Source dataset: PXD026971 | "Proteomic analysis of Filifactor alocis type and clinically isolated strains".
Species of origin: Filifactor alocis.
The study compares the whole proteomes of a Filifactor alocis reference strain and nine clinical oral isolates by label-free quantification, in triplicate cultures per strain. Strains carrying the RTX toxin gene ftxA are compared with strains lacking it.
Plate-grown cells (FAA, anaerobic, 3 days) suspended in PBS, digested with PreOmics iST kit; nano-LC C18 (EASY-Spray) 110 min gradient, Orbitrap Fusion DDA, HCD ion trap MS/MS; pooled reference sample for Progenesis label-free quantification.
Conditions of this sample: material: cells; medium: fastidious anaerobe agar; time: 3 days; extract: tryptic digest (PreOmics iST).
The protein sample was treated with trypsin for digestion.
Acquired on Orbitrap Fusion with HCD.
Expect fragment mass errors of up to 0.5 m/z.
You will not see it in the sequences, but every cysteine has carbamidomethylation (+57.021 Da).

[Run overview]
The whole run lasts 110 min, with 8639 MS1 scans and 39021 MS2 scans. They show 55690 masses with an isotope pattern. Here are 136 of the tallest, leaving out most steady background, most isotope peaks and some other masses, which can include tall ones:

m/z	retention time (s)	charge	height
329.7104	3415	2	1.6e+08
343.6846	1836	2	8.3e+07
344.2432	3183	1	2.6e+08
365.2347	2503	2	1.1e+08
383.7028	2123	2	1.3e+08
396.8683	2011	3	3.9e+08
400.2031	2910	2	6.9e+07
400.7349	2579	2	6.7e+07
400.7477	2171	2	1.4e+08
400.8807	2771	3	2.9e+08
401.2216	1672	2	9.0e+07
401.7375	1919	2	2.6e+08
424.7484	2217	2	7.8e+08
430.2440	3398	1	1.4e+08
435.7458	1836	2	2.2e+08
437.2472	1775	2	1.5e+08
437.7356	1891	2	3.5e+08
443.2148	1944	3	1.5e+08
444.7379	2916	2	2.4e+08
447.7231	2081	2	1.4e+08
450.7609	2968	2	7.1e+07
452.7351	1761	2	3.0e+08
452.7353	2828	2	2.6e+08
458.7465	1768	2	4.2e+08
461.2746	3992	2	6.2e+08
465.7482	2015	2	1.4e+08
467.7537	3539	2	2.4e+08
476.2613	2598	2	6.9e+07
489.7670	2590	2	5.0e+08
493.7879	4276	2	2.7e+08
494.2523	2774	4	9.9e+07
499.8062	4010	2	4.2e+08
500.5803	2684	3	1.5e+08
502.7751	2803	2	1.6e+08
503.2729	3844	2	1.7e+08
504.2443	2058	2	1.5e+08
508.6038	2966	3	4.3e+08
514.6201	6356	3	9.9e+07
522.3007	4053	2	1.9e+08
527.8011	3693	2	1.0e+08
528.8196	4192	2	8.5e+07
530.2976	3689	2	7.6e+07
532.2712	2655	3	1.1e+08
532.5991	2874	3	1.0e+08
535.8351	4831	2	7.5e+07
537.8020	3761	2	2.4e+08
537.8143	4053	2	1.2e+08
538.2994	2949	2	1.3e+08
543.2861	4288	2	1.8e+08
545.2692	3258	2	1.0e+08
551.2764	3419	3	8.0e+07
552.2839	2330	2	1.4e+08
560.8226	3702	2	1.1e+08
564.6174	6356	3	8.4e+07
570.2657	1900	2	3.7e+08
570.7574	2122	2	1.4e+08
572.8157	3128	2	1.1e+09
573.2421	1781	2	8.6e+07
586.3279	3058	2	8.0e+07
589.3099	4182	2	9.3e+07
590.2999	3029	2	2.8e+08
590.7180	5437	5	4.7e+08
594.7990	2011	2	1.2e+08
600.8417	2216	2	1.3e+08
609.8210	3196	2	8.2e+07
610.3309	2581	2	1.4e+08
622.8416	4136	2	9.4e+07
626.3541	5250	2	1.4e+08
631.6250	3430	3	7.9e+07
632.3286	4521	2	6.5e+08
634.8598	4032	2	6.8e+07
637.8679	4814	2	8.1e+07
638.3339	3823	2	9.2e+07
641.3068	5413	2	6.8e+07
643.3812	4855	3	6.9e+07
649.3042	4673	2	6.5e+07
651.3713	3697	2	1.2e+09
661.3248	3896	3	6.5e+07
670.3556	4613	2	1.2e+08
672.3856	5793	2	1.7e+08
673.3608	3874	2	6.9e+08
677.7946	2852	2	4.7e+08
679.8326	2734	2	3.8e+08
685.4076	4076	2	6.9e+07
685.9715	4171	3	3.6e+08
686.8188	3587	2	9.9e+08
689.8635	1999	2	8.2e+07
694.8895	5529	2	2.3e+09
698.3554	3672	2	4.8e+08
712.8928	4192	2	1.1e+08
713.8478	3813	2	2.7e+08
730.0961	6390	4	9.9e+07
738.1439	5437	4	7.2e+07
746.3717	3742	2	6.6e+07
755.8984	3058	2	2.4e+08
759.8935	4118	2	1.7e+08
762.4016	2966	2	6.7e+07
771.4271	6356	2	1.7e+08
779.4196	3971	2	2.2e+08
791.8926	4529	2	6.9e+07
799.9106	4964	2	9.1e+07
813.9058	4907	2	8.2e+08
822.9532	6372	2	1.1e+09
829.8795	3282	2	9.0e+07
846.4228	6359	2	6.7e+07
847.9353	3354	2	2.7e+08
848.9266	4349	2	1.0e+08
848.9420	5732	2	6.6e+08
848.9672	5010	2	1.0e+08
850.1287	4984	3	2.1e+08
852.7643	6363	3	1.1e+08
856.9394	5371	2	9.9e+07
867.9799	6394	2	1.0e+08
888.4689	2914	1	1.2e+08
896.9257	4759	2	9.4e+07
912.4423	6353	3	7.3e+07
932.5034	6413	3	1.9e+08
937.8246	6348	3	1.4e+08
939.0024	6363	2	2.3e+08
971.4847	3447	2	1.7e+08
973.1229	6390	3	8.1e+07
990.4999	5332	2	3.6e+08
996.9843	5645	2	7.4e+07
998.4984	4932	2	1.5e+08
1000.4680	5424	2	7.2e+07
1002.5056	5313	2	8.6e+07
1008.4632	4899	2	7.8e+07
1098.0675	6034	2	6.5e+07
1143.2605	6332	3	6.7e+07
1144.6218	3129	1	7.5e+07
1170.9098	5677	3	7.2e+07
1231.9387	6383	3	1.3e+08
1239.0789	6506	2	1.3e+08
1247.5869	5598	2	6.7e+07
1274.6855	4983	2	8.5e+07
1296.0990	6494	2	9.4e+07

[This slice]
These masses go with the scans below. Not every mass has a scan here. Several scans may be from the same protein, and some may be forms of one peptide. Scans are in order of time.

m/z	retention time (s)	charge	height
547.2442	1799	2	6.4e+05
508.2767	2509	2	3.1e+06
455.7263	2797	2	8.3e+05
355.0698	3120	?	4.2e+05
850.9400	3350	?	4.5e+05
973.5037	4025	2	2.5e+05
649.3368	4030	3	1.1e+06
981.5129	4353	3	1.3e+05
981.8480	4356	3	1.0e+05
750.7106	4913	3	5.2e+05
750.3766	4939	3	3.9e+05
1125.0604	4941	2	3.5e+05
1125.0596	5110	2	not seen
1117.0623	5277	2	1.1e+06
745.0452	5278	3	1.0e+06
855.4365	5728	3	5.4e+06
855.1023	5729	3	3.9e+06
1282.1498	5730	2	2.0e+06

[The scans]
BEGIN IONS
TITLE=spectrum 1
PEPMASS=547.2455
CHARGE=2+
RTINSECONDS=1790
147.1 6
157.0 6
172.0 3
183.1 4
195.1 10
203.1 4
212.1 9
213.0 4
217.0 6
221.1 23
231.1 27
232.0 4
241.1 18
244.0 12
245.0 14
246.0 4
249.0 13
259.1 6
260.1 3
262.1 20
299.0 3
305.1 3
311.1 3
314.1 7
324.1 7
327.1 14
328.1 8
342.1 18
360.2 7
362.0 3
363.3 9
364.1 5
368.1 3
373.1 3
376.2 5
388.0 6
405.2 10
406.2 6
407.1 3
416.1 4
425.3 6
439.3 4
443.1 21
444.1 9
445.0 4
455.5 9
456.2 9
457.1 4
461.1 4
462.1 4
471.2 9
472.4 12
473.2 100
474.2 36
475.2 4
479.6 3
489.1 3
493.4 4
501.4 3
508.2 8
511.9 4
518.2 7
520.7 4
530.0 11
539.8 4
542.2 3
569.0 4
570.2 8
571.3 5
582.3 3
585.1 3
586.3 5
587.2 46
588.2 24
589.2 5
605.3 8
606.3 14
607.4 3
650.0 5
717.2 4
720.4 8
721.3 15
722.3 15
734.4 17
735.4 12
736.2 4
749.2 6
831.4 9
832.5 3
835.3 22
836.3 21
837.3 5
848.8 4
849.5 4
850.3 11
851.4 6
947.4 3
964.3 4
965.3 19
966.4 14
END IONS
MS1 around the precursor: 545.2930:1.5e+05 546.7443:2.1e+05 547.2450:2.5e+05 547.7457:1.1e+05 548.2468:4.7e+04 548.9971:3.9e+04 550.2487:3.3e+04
Shortlist:
#1 EETFNPNDK - near certain, 99%
Source protein: Elongation factor P (efp, D6GTV0)
Peak identities: y1 147.1, a2 231.1, b2-H2O 241.1, y2-H2O 244.0, y2-NH3 245.0, b2 259.1, y2 262.1, b3-H2O 342.1, b3 360.2, y3 376.2, y4 473.2, y4 13C 474.2, b4-H2O 489.1, y5-NH3 570.2, y5 587.2, y6 734.4, y7 835.3

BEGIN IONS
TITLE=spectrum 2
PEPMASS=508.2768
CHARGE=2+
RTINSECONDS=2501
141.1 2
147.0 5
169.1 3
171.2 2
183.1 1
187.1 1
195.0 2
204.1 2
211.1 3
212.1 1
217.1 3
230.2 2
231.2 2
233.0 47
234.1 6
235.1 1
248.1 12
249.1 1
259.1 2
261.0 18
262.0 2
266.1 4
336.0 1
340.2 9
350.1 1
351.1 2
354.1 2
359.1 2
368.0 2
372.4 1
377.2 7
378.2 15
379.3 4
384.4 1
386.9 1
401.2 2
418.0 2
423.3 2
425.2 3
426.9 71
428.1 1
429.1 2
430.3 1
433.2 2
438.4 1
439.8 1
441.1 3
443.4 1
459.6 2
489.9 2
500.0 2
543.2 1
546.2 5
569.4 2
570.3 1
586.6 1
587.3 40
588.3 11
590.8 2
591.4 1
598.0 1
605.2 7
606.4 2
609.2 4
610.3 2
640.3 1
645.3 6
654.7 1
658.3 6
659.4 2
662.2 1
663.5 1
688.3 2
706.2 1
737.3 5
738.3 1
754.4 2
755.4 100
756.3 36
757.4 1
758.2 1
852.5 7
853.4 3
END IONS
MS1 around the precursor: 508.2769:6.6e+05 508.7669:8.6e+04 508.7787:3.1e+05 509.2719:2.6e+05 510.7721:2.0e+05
Shortlist:
#1 YPPAPIETK - near certain, 99%
Source protein: Elongation factor P (efp, D6GTV0)
Peak identities: y1 147.0, a2 233.0, y2 248.1, b2 261.0, b3-H2O 340.2, y3 377.2, y7^2 378.2, y8^2 426.9, y5-H2O 569.4, y5-H2O 13C 570.3, y5 587.3, y5 13C 588.3, y6 658.3, y6 13C 659.4, y7-H2O 737.3, y7 755.4, y7 13C 756.3, y8 852.5, y8 13C 853.4

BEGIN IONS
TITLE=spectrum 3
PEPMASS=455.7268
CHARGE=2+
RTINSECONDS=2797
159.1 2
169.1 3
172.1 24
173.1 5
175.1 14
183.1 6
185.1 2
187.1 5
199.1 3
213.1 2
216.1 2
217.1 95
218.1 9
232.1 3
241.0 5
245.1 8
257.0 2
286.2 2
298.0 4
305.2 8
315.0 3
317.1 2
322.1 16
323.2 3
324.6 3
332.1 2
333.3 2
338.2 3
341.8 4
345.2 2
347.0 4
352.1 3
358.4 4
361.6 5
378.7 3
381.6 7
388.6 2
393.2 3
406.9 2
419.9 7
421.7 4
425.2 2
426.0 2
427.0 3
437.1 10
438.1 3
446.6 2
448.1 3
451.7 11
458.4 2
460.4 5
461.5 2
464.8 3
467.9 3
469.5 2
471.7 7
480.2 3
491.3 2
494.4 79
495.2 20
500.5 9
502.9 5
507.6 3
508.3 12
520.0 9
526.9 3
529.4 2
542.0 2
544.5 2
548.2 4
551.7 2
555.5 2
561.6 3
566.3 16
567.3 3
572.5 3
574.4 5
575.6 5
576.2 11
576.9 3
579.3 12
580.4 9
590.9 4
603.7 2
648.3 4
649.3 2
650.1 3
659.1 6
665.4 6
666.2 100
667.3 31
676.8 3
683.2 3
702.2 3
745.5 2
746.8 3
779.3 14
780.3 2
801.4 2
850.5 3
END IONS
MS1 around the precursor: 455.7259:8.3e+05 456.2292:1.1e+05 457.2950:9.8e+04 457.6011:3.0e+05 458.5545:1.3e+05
Shortlist:
#1 MISAGEFR - near certain, 99%
Source protein: Elongation factor P (efp, D6GTV0)
Peak identities: y1 175.1, a2 217.1, b2 245.1, y2-NH3 305.2, y2 322.1, b3 332.1, y4 508.3, y5 579.3, y6 666.2, y6 13C 667.3, y7 779.3, y7 13C 780.3

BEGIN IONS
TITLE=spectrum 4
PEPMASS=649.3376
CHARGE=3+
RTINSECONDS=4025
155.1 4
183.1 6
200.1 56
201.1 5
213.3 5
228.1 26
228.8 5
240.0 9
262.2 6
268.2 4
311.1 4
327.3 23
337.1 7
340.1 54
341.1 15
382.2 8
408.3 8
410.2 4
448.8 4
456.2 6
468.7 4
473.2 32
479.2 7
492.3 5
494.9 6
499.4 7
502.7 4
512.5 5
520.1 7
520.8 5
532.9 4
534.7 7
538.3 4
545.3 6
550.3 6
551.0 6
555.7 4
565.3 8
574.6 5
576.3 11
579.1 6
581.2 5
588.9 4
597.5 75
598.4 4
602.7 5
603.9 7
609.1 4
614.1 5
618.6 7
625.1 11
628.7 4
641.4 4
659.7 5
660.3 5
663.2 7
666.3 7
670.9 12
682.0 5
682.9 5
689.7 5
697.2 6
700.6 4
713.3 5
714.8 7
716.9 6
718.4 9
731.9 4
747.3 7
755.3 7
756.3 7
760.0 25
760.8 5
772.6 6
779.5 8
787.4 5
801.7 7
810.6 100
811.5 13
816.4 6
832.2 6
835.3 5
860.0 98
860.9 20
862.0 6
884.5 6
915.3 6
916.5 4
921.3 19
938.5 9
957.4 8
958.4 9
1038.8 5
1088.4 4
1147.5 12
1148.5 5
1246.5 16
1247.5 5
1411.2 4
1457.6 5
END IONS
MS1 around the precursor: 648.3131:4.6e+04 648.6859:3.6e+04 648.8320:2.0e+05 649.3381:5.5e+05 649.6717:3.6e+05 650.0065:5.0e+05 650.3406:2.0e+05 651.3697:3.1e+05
Against scan 1, the neutral mass is about 852.51 Da heavier. Shared peaks include that scan's y2, y4 and y7.
Shortlist:
#1 NLVTGVLREETFNPNDK - near certain, 99%
Source protein: Elongation factor P (efp, D6GTV0)
Peak identities: a2 200.1, b2 228.1, y2 262.2, b3 327.3, b4-H2O 410.2, y4 473.2, y10^2 625.1, y11^2 682.0, y13^2 760.0, y14^2 810.6, y7 835.3, y15^2 860.0

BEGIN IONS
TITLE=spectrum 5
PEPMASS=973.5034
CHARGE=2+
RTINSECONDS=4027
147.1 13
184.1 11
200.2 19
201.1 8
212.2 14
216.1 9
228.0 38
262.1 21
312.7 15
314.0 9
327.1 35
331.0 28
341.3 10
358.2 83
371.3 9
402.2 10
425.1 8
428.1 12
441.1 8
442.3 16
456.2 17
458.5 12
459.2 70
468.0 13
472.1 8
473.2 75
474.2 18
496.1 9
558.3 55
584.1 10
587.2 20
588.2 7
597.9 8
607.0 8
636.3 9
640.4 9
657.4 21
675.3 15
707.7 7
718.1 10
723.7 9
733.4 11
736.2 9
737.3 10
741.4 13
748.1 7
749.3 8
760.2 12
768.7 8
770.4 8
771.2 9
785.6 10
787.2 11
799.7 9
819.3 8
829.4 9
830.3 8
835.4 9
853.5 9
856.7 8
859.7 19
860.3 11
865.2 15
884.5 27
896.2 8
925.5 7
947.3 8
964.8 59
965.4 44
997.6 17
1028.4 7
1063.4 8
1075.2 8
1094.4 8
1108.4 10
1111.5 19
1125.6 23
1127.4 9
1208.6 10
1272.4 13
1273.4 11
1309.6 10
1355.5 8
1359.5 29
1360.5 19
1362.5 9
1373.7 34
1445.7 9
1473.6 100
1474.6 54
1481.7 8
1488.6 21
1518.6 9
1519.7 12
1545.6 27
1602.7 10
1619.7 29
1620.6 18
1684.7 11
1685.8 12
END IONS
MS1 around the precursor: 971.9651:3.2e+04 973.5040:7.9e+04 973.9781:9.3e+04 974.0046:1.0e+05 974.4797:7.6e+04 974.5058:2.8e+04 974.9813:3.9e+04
Same neutral mass as scan 4, in a different charge state and at about the same time. Shared peaks include that scan's b2, b3, y2 and y4.
Shortlist:
#1 NLVTGVLREETFNPNDK - near certain, 99%
Source protein: Elongation factor P (efp, D6GTV0)
Peak identities: y1 147.1, b2 228.0, y2 262.1, b3 327.1, b4 428.1, y4 473.2, y4 13C 474.2, b6 584.1, y5 587.2, y5 13C 588.2, b11-H2O^2 597.9, b11^2 607.0, y7 or b8-H2O 835.4, b8 853.5, y8-NH3 947.3, parent-H2O^2 964.8, b10-NH3 1094.4, b10 1111.5, b12 1359.5, b12 13C 1360.5, y11 1362.5, a13 1445.7, b13 1473.6, b13 13C 1474.6, y13 1518.6, y14-NH3 1602.7, y14 1619.7, y14 13C 1620.6, b15 1684.7, b15 13C 1685.8

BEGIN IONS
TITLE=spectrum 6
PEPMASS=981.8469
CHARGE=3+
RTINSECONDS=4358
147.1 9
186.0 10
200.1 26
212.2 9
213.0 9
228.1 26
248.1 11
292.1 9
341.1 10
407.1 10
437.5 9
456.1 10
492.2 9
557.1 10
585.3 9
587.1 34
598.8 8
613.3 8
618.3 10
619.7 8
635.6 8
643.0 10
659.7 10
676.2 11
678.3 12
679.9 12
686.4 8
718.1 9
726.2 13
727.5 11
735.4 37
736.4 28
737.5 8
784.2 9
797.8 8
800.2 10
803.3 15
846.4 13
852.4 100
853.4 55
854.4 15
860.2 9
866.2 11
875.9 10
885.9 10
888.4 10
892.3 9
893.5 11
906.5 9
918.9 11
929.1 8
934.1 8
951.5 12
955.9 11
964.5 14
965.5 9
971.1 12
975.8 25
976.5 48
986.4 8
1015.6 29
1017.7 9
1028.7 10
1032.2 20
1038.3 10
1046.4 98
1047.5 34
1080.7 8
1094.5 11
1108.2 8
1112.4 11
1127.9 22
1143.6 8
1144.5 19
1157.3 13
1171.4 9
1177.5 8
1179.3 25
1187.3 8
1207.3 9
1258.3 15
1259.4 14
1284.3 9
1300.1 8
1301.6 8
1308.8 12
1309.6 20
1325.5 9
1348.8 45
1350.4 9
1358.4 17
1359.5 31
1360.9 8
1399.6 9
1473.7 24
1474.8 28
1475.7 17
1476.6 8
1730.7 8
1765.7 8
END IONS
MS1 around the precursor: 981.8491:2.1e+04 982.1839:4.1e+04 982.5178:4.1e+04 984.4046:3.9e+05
Shortlist:
#1 N[+0.9840]LVTGVLREETFNPNDKYPPAPIETK - toss-up, 40%
#2 NLVTGVLREETFNPNDKYPPAPIETK as its M+1 isotope - long shot, 35%
Source protein: Elongation factor P (efp, D6GTV0), if the peptide is right
Peak identities, taking the likeliest candidate: y1 147.1, y2 248.1, b9^2 492.2, b6 585.3, y5 587.1, y13^2 735.4, y8 852.4, y8 13C 853.4, y15^2 866.2, y9 1015.6, b18^2 1046.4, b10-H2O 1094.5, b10 1112.4, y10 or b20^2 1143.6, b21^2 1179.3, y22^2 1258.3, b23^2 1284.3, y23^2 1308.8, b24^2 1348.8, y24^2 1358.4, b12 1360.9, b25^2 1399.6, b13 1474.8, b13 13C 1475.7, y15 1730.7

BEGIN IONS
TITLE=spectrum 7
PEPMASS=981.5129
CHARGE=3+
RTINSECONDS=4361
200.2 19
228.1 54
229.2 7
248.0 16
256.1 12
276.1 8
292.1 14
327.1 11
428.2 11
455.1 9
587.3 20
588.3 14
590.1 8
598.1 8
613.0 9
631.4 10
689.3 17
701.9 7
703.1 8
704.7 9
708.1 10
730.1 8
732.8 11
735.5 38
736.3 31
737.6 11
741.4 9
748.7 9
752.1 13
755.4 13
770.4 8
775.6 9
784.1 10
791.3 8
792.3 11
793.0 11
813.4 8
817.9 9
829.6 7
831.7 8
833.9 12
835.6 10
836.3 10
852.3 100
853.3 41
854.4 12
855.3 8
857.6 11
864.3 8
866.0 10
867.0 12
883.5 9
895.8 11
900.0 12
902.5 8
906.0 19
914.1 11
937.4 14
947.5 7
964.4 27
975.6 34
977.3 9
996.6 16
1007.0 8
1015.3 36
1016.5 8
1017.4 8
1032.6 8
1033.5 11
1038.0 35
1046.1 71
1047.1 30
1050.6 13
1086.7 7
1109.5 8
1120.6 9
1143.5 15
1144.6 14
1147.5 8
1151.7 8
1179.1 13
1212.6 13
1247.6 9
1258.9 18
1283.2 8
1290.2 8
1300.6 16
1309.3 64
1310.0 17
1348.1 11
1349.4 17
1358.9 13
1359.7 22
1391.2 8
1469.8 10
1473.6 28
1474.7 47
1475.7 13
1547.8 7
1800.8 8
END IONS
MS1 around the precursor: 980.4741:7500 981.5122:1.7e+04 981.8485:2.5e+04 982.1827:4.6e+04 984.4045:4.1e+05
Compared with scan 5, the neutral mass is about 996.52 Da heavier. Recurring here: scan 5's b2, b3, b4, b12 and b13. Moved by the same mass: that scan's y1 to 1143.5 (y10 here), y4 to 1469.8 (y13 here).
Shortlist:
#1 NLVTGVLREETFNPNDKYPPAPIETK - near certain, 99%
Source protein: Elongation factor P (efp, D6GTV0)
Peak identities: b2 228.1, y2 248.0, b3 327.1, b4 428.2, y5 587.3, b19^3 730.1, y13^2 735.5, b13^2 737.6, y7 755.4, y14^2 792.3, b15-H2O^2 833.9, b8-NH3 836.3, y8 852.3, y15^2 866.0, b17^2 or b9-H2O 964.4, parent-H2O^3 975.6, y9 1015.3, y9 13C 1016.5, b18^2 1046.1, y10 1143.5, b11 1212.6, b24^2 1348.1, b12 1359.7, y13 1469.8, b13 1473.6

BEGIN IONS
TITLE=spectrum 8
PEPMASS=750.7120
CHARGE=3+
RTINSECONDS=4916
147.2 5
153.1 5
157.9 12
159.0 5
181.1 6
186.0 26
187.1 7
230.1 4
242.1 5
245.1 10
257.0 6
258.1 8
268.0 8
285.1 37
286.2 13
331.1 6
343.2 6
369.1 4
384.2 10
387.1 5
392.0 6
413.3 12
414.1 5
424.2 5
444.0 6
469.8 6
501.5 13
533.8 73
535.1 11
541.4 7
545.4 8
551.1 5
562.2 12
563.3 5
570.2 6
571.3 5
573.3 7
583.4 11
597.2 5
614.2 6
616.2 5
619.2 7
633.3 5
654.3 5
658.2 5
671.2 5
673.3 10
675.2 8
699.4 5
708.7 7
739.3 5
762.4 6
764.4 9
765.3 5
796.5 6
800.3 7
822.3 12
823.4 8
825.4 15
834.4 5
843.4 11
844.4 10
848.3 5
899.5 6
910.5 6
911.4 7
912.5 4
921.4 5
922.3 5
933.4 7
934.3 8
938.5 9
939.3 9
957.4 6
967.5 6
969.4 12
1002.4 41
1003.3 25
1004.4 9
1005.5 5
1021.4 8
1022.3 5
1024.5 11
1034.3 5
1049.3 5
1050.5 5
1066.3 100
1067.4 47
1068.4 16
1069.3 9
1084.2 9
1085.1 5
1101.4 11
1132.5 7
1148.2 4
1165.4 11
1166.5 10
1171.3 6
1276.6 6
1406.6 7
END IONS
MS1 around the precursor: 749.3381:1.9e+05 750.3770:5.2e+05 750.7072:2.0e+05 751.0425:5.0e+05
Shortlist:
#1 NAVVETGATIQVPM[+15.9949]FINEGDK as its M+1 isotope - near certain, 99%
Source protein: Elongation factor P (efp, D6GTV0)
Peak identities: y1 147.2, b2 186.0, y2-NH3 245.1, b3 285.1, b4 384.2, b11-H2O^2 or y9^2 533.8, y5 562.2, y5 13C 563.3, y10^2 or b12-H2O^2 583.4, b6-NH3 597.2, b6 614.2, b7-NH3 654.3, y6-NH3 658.2, b7 671.2, y6 675.2, y7 822.3, y7 13C 823.4, b9-H2O 825.4, b9 843.4, y17^2 933.4, b10-H2O 938.5, y8 969.4, y9 1066.3, y9 13C 1067.4, y10 1165.4, y10 13C 1166.5, y11-NH3 1276.6, y12 1406.6

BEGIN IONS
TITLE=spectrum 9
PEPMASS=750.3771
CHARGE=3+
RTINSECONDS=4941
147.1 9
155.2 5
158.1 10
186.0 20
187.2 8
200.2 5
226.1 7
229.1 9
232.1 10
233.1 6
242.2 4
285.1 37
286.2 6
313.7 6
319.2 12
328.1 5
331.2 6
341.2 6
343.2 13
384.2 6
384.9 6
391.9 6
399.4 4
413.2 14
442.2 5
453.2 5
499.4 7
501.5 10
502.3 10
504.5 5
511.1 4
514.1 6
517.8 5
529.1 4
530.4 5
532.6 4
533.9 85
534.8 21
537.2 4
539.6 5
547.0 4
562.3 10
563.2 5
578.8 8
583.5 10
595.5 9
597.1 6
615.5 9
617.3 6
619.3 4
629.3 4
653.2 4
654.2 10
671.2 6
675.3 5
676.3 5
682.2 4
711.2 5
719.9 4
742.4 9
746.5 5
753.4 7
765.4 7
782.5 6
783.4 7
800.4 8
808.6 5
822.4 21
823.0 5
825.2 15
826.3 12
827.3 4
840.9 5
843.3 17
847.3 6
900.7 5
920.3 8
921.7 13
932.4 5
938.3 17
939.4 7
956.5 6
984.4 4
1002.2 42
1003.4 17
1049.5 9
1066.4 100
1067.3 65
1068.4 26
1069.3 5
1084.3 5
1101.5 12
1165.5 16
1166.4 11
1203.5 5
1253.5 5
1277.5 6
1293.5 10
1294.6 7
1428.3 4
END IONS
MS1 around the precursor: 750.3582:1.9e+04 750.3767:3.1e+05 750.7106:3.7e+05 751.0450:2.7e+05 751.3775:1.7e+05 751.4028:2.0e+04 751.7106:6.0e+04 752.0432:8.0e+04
Shortlist:
#1 NAVVETGATIQVPM[+15.9949]FINEGDK - near certain, 99%
Source protein: Elongation factor P (efp, D6GTV0)
Peak identities: y1 147.1, a2 158.1, b2 186.0, b3 285.1, y3 319.2, b4 384.2, b11-H2O^2 or y9^2 533.9, y5 562.3, y10^2 or b12-H2O^2 583.5, b7-H2O 653.2, b7-NH3 654.2, y6 675.3, b8 742.4, y7 822.4, b9 843.3, b10-H2O 938.3, b10 956.5, y9-NH3 1049.5, y9 1066.4, y9 13C 1067.3, y10 1165.5, y10 13C 1166.4, y11 1293.5, y11 13C 1294.6

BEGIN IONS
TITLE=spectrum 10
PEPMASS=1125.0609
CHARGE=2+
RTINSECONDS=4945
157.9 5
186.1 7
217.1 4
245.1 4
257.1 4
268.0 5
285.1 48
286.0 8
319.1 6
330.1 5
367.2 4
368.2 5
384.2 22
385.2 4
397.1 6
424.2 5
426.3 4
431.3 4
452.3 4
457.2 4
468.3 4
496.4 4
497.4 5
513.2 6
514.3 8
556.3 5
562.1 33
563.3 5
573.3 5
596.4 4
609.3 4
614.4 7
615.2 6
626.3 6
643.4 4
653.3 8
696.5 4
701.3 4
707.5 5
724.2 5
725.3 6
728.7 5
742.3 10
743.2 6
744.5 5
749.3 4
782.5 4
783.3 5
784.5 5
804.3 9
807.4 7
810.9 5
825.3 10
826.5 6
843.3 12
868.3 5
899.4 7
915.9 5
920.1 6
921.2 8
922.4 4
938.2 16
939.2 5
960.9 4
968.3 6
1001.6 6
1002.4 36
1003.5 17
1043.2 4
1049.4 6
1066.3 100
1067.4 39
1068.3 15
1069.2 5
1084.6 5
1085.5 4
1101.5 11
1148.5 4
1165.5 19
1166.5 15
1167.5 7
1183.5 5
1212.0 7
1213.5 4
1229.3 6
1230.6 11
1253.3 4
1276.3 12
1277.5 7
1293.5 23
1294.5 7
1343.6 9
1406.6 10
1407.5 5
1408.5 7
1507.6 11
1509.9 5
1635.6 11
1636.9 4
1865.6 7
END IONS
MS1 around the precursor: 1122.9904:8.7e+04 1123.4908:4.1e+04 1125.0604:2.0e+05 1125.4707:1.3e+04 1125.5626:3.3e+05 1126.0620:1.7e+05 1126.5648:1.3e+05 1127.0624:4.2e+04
Same neutral mass as scan 9, in a different charge state and at about the same time. Shared peaks include that scan's b4, b8, b9, y3, y5, y9, y10 and y11.
Shortlist:
#1 NAVVETGATIQVPM[+15.9949]FINEGDK - near certain, 99%
Source protein: Elongation factor P (efp, D6GTV0)
Peak identities: b2 186.1, y2-NH3 245.1, a3 257.1, b3-NH3 268.0, b3 285.1, y3 319.1, b4-NH3 367.2, b4 384.2, b4 13C 385.2, b5 513.2, y5 562.1, y5 13C 563.3, b7-H2O 653.3, b8-H2O 724.2, b8-NH3 725.3, b8 742.3, y7-H2O 804.3, b9-H2O 825.3, b9 843.3, y9-NH3 1049.4, y9 1066.3, y9 13C 1067.4, b11 1084.6, b11 13C 1085.5, y10-NH3 1148.5, y10 1165.5, b12 1183.5, y11 1293.5, y11 13C 1294.5, y12 1406.6, y12 13C 1407.5, y13 1507.6, y15 1635.6

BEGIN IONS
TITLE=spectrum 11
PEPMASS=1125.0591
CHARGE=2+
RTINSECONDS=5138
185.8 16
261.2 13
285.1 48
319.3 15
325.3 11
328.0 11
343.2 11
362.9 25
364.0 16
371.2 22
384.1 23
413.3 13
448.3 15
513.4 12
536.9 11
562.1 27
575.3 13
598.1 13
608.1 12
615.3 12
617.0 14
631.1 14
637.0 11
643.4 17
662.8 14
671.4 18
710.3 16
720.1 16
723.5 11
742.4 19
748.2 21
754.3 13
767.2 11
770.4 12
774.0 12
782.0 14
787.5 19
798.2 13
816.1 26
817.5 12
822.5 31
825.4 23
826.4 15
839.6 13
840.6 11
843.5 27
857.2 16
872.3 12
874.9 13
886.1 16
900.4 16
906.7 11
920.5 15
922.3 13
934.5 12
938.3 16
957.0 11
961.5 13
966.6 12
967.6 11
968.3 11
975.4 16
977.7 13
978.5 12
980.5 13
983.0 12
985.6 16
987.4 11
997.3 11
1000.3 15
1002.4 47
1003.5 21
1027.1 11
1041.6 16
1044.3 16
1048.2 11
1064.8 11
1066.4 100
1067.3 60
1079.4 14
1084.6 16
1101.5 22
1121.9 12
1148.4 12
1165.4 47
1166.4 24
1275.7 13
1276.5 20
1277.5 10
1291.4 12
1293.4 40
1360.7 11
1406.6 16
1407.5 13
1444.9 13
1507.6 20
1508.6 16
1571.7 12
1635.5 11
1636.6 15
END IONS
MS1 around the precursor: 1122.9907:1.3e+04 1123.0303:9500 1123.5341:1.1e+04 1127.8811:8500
The same precursor as scan 10, but 3 min later. Recurring here: that scan's b8, b9, y5, y9, y10, y11, y12 and y13.
Shortlist:
#1 NAVVETGATIQVPM[+15.9949]FINEGDK - near certain, 99%
Source protein: Elongation factor P (efp, D6GTV0)
Peak identities: b3 285.1, b4 384.1, y5 562.1, b8 742.4, y13^2 754.3, y7 822.5, b9-H2O 825.4, b9 843.5, y18^2 983.0, y9 1066.4, y9 13C 1067.3, y10-NH3 1148.4, y10 1165.4, y10 13C 1166.4, y11-NH3 1276.5, y11-NH3 13C 1277.5, y11 1293.4, y12 1406.6, y12 13C 1407.5, y13 1507.6, y13 13C 1508.6

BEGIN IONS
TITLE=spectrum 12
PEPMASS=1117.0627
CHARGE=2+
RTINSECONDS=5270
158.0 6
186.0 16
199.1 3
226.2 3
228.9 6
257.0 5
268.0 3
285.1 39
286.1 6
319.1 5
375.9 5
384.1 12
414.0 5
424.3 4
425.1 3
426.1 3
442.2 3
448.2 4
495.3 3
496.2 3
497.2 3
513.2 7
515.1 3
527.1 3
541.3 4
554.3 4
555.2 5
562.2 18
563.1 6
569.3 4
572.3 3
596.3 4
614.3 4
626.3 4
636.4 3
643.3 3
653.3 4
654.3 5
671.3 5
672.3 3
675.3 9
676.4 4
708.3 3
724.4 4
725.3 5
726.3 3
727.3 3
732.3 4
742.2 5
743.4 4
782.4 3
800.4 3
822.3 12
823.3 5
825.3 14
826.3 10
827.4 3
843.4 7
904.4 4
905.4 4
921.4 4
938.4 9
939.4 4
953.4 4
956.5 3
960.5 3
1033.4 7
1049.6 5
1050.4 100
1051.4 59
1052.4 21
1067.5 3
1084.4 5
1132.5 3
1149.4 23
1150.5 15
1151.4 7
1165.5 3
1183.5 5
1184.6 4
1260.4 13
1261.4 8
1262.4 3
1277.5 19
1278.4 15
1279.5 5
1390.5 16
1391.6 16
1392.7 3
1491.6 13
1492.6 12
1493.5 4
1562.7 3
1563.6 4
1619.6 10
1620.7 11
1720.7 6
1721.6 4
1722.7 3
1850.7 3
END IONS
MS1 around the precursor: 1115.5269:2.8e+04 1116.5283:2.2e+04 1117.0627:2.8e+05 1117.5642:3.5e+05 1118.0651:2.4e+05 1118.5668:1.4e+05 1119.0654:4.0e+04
Compared with scan 11, this peptide measures about 15.99 Da lighter. Recurring here: scan 11's b3, b4, b8, b9, y5 and y7. Moved by the same mass: that scan's y9 to 1050.4, y10 to 1149.4, y11 to 1277.5, y12 to 1390.5, y13 to 1491.6.
Shortlist:
#1 NAVVETGATIQVPMFINEGDK - near certain, 99%
Source protein: Elongation factor P (efp, D6GTV0)
Peak identities: a2 158.0, b2 186.0, a3 257.0, b3-NH3 268.0, b3 285.1, y3 319.1, b4 384.1, y4 448.2, b5 513.2, y5 562.2, y5 13C 563.1, b6-H2O 596.3, b6 614.3, a7 643.3, b7-H2O 653.3, b7-NH3 654.3, b7 671.3, y6 675.3, y6 13C 676.4, b8-H2O 724.4, b8-NH3 725.3, b8 742.2, y7 822.3, y7 13C 823.3, b9-H2O 825.3, b9 843.4, b10-H2O 938.4, y8 953.4, b10 956.5, y9-NH3 1033.4, y9 1050.4, y9 13C 1051.4, b11-NH3 1067.5, b11 1084.4, y10-NH3 1132.5, y10 1149.4, y10 13C 1150.5, b12-H2O 1165.5, b12 1183.5, b12 13C 1184.6, y11-NH3 1260.4, y11-NH3 13C 1261.4, y11 1277.5, y11 13C 1278.4, y12 1390.5, y12 13C 1391.6, y13 1491.6, y13 13C 1492.6, y14 1562.7, y14 13C 1563.6, y15 1619.6, y15 13C 1620.7

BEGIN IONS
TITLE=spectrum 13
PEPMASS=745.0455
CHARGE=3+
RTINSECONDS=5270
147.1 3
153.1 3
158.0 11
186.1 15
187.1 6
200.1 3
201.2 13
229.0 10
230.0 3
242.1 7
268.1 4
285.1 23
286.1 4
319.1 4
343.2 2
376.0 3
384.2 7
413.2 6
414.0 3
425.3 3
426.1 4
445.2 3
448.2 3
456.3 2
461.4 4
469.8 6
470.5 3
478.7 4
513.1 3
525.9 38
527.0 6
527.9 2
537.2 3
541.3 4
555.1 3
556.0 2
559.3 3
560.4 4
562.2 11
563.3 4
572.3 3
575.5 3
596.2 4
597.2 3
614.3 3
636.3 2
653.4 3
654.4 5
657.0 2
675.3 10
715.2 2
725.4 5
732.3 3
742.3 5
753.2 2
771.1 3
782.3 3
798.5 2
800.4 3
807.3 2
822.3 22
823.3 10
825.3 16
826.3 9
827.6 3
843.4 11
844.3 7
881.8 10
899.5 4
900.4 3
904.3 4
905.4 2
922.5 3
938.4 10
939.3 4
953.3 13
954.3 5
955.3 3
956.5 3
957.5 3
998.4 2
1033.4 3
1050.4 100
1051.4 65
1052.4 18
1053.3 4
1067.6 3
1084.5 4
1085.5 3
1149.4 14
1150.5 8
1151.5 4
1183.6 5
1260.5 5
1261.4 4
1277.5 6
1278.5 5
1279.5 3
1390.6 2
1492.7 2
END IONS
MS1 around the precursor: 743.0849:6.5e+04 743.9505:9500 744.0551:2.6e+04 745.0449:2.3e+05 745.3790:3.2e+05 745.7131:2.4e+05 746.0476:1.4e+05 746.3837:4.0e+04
Same neutral mass as scan 12, at another charge and at about the same time. Recurring here: scan 12's y5, y6, y7, y8, y9, y10, y11 and y12.
Shortlist:
#1 NAVVETGATIQVPMFINEGDK - near certain, 99%
Source protein: Elongation factor P (efp, D6GTV0)
Peak identities: y1 147.1, a2 158.0, b2 186.1, b3-NH3 268.1, b3 285.1, y3 319.1, b4 384.2, y4 448.2, b10^2 478.7, y9^2 525.9, y5 562.2, y5 13C 563.3, b6-H2O 596.2, b6 614.3, y6 675.3, b8 742.3, y7 822.3, y7 13C 823.3, b9-H2O 825.3, b9 843.4, b9 13C 844.3, b10-H2O 938.4, b10-H2O 13C 939.3, y8 953.3, y8 13C 954.3, y9 1050.4, y9 13C 1051.4, b11 1084.5, b11 13C 1085.5, y10 1149.4, y10 13C 1150.5, b12 1183.6, y11 1277.5, y11 13C 1278.5, y12 1390.6

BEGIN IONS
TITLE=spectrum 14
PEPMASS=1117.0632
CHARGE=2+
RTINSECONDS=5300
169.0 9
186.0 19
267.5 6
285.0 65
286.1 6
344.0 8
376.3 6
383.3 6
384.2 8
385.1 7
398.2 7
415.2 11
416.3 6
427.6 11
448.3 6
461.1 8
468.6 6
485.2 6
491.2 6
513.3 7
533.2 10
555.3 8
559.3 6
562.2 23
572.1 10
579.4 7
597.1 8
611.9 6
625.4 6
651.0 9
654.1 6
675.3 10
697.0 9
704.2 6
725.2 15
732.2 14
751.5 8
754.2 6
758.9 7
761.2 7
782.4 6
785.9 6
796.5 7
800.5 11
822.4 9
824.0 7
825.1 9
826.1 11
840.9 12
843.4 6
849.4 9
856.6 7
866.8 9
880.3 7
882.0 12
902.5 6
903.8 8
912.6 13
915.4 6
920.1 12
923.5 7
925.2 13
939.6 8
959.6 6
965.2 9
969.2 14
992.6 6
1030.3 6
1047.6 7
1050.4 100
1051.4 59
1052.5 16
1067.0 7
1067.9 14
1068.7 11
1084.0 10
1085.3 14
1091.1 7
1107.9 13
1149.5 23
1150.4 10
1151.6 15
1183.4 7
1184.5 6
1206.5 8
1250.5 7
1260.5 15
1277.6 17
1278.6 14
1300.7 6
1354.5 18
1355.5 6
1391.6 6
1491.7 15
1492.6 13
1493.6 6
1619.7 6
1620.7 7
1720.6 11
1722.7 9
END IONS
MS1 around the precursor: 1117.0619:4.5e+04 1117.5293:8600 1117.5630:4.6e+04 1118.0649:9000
The same precursor as scan 12 and at about the same time. Shared peaks include scan 12's y5, y6, y7, y9, y10, y11, y13 and y15.
Shortlist:
#1 NAVVETGATIQVPMFINEGDK - near certain, 99%
Source protein: Elongation factor P (efp, D6GTV0)
Peak identities: b2-NH3 169.0, b2 186.0, b3 285.0, b4 384.2, y4 448.3, a5 485.2, b5 513.3, y5 562.2, b6-NH3 597.1, b7-NH3 654.1, y6 675.3, b8-NH3 725.2, y7 822.4, b9 843.4, y9 1050.4, y9 13C 1051.4, parent-H2O^2 1107.9, y10 1149.5, y10 13C 1150.4, b12 1183.4, y11-NH3 1260.5, y11 1277.6, y11 13C 1278.6, y13 1491.7, y13 13C 1492.6, y15 1619.7, y15 13C 1620.7, y16 1720.6

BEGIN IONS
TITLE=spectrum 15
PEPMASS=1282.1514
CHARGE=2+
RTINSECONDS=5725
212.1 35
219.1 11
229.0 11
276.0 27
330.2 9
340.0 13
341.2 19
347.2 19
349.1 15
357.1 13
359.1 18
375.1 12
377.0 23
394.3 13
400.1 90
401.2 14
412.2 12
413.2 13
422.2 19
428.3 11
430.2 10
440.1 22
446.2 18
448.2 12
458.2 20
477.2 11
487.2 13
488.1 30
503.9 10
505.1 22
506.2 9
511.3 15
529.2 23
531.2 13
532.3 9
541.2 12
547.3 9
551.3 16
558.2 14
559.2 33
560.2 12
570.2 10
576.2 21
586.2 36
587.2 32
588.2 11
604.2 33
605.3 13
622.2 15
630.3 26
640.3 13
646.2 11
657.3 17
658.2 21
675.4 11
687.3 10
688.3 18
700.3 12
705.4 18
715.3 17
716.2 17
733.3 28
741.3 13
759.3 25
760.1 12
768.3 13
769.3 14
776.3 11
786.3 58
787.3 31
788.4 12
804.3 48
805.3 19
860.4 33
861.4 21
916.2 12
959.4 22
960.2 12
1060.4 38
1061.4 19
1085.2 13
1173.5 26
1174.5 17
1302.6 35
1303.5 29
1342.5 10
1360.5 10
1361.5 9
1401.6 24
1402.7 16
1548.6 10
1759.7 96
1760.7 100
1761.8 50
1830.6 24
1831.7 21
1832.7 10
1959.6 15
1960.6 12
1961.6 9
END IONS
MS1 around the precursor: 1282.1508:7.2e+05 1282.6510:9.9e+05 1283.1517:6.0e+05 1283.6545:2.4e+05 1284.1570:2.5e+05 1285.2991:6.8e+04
Shortlist:
#1 GTAFQVEAPNFVELTVTETEPGVK - near certain, 99%
Source protein: Elongation factor P (efp, D6GTV0)
Peak identities: b3-H2O 212.1, y2-NH3 229.0, a4 349.1, b4-H2O 359.1, b4 377.0, y4 400.1, y4 13C 401.2, a5 477.2, b5-H2O 487.2, b5-NH3 488.1, b5 505.1, b5 13C 506.2, y5 529.2, a6 576.2, b6-H2O 586.2, b6 604.2, b6 13C 605.3, y6 630.3, b7-H2O 715.3, b7 733.3, y7-H2O 741.3, y7 759.3, y7 13C 760.1, a8 776.3, b8-H2O 786.3, b8-H2O 13C 787.3, b8 804.3, b8 13C 805.3, y8 860.4, y8 13C 861.4, y17^2 916.2, y9 959.4, y9 13C 960.2, y10 1060.4, y10 13C 1061.4, y11 1173.5, y11 13C 1174.5, y12 1302.6, y12 13C 1303.5, y13 1401.6, y13 13C 1402.7, y14 1548.6, y16 1759.7, y16 13C 1760.7

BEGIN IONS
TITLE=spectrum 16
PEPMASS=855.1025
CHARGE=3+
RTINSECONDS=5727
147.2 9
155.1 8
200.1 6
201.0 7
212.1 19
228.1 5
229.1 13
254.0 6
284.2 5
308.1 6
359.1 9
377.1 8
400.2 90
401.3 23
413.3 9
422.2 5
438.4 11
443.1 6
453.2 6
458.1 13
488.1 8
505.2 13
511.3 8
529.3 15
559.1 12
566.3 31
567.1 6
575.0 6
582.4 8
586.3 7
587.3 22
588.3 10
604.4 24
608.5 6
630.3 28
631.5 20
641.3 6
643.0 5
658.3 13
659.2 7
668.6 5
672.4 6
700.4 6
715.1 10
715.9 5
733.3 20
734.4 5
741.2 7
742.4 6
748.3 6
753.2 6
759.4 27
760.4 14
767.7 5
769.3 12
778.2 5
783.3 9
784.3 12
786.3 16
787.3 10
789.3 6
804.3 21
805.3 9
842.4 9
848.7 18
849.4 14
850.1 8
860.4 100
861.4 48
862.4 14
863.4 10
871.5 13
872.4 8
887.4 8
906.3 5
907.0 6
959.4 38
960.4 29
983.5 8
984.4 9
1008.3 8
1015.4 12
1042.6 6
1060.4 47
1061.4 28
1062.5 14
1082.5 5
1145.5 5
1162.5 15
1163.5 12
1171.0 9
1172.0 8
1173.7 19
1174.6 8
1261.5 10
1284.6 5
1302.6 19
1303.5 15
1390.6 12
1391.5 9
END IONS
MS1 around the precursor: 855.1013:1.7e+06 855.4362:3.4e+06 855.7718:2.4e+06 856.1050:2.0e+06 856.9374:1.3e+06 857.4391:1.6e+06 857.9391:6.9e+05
Same neutral mass as scan 15, in a different charge state and at about the same time. Recurring here: scan 15's y4, y5, y6, y7, y8, y9, y10 and y12.
Shortlist:
#1 GTAFQVEAPNFVELTVTETEPGVK - near certain, 99%
Source protein: Elongation factor P (efp, D6GTV0)
Peak identities: y1 147.2, y2-H2O 228.1, y2-NH3 229.1, b4-H2O 359.1, b4 377.1, y4 400.2, y4 13C 401.3, b5 505.2, y5 529.3, b6-H2O 586.3, y11^2 or b6-NH3 587.3, b6 604.4, y6 630.3, b7 733.3, b7 13C 734.4, y7 759.4, y7 13C 760.4, b8-H2O 786.3, b8 804.3, b8 13C 805.3, y8-H2O 842.4, parent-H2O^3 849.4, y8 860.4, y8 13C 861.4, y17-H2O^2 907.0, y9 959.4, y9 13C 960.4, b10 1015.4, y10 1060.4, y10 13C 1061.4, b20^2 1082.5, b11-NH3 1145.5, b11 1162.5, b11 13C 1163.5, b12 1261.5, y12-H2O 1284.6, y12 1302.6, y12 13C 1303.5, b13 1390.6, b13 13C 1391.5

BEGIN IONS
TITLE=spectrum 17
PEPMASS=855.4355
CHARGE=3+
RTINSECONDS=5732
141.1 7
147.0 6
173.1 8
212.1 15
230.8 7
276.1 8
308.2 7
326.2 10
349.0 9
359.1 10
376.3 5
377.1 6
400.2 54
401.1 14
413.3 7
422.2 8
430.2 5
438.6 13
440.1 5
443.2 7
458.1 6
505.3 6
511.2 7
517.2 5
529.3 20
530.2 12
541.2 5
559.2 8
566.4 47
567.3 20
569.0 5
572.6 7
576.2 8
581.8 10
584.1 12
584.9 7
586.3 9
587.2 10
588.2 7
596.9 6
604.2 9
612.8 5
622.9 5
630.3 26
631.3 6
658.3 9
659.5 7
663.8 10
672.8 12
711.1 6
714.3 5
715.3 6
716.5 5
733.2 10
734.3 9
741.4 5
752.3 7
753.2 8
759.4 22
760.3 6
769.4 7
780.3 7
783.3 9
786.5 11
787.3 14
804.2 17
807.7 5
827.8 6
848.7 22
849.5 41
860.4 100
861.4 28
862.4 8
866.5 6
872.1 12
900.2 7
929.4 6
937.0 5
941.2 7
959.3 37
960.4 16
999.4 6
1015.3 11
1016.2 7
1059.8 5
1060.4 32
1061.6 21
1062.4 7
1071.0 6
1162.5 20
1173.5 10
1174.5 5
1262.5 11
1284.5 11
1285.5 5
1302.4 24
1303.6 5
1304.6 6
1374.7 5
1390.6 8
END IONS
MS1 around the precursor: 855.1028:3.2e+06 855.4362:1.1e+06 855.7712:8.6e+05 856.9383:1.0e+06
Shortlist:
#1 GTAFQVEAPNFVELTVTETEPGVK as its M+1 isotope - near certain, 99%
Source protein: Elongation factor P (efp, D6GTV0)
Peak identities: y1 147.0, b3-H2O 212.1, b4-H2O 359.1, b4 377.1, y4 400.2, y4 13C 401.1, b5 505.3, y5-H2O 511.2, y5 529.3, a6 576.2, b6-H2O 586.3, b6-NH3 or y11^2 587.2, b6 604.2, y6 630.3, b7-H2O 715.3, b7 733.2, y7-H2O 741.4, b14^2 752.3, y7 759.4, y7 13C 760.3, b8-NH3 787.3, b8 804.2, parent-H2O^3 849.5, y8 860.4, y8 13C 861.4, y9 959.3, y9 13C 960.4, b10 1015.3, b10 13C 1016.2, y10 1060.4, y10 13C 1061.6, b11 1162.5, y11 1173.5, y11 13C 1174.5, y12 1302.4, y12 13C 1303.6, b13 1390.6

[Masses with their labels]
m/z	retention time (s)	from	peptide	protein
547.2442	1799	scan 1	EETFNPNDK	efp
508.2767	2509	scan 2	YPPAPIETK	efp
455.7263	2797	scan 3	MISAGEFR	efp
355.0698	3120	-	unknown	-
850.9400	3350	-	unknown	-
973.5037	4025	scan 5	NLVTGVLREETFNPNDK	efp
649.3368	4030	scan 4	NLVTGVLREETFNPNDK	efp
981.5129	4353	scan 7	NLVTGVLREETFNPNDKYPPAPIETK	efp
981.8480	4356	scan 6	N[+0.9840]LVTGVLREETFNPNDKYPPAPIETK (only a guess)	efp, if the peptide is right
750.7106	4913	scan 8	NAVVETGATIQVPM[+15.9949]FINEGDK as its M+1 isotope	efp
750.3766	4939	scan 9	NAVVETGATIQVPM[+15.9949]FINEGDK	efp
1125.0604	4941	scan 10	NAVVETGATIQVPM[+15.9949]FINEGDK	efp
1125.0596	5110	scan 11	NAVVETGATIQVPM[+15.9949]FINEGDK	efp
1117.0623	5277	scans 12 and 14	NAVVETGATIQVPMFINEGDK	efp
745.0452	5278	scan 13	NAVVETGATIQVPMFINEGDK	efp
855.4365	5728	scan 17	GTAFQVEAPNFVELTVTETEPGVK as its M+1 isotope	efp
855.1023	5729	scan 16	GTAFQVEAPNFVELTVTETEPGVK	efp
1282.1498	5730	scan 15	GTAFQVEAPNFVELTVTETEPGVK	efp

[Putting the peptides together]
- Scans 1, 2, 3, 4, 5, 7, 8, 9, 10, 11, 12, 13, 14, 15, 16 and 17: 7 peptides of Elongation factor P (efp, D6GTV0). These scans cover residues 1-8, 43-68, 118-141 and 151-171 of its 185 residues. Scan 6 may belong here too.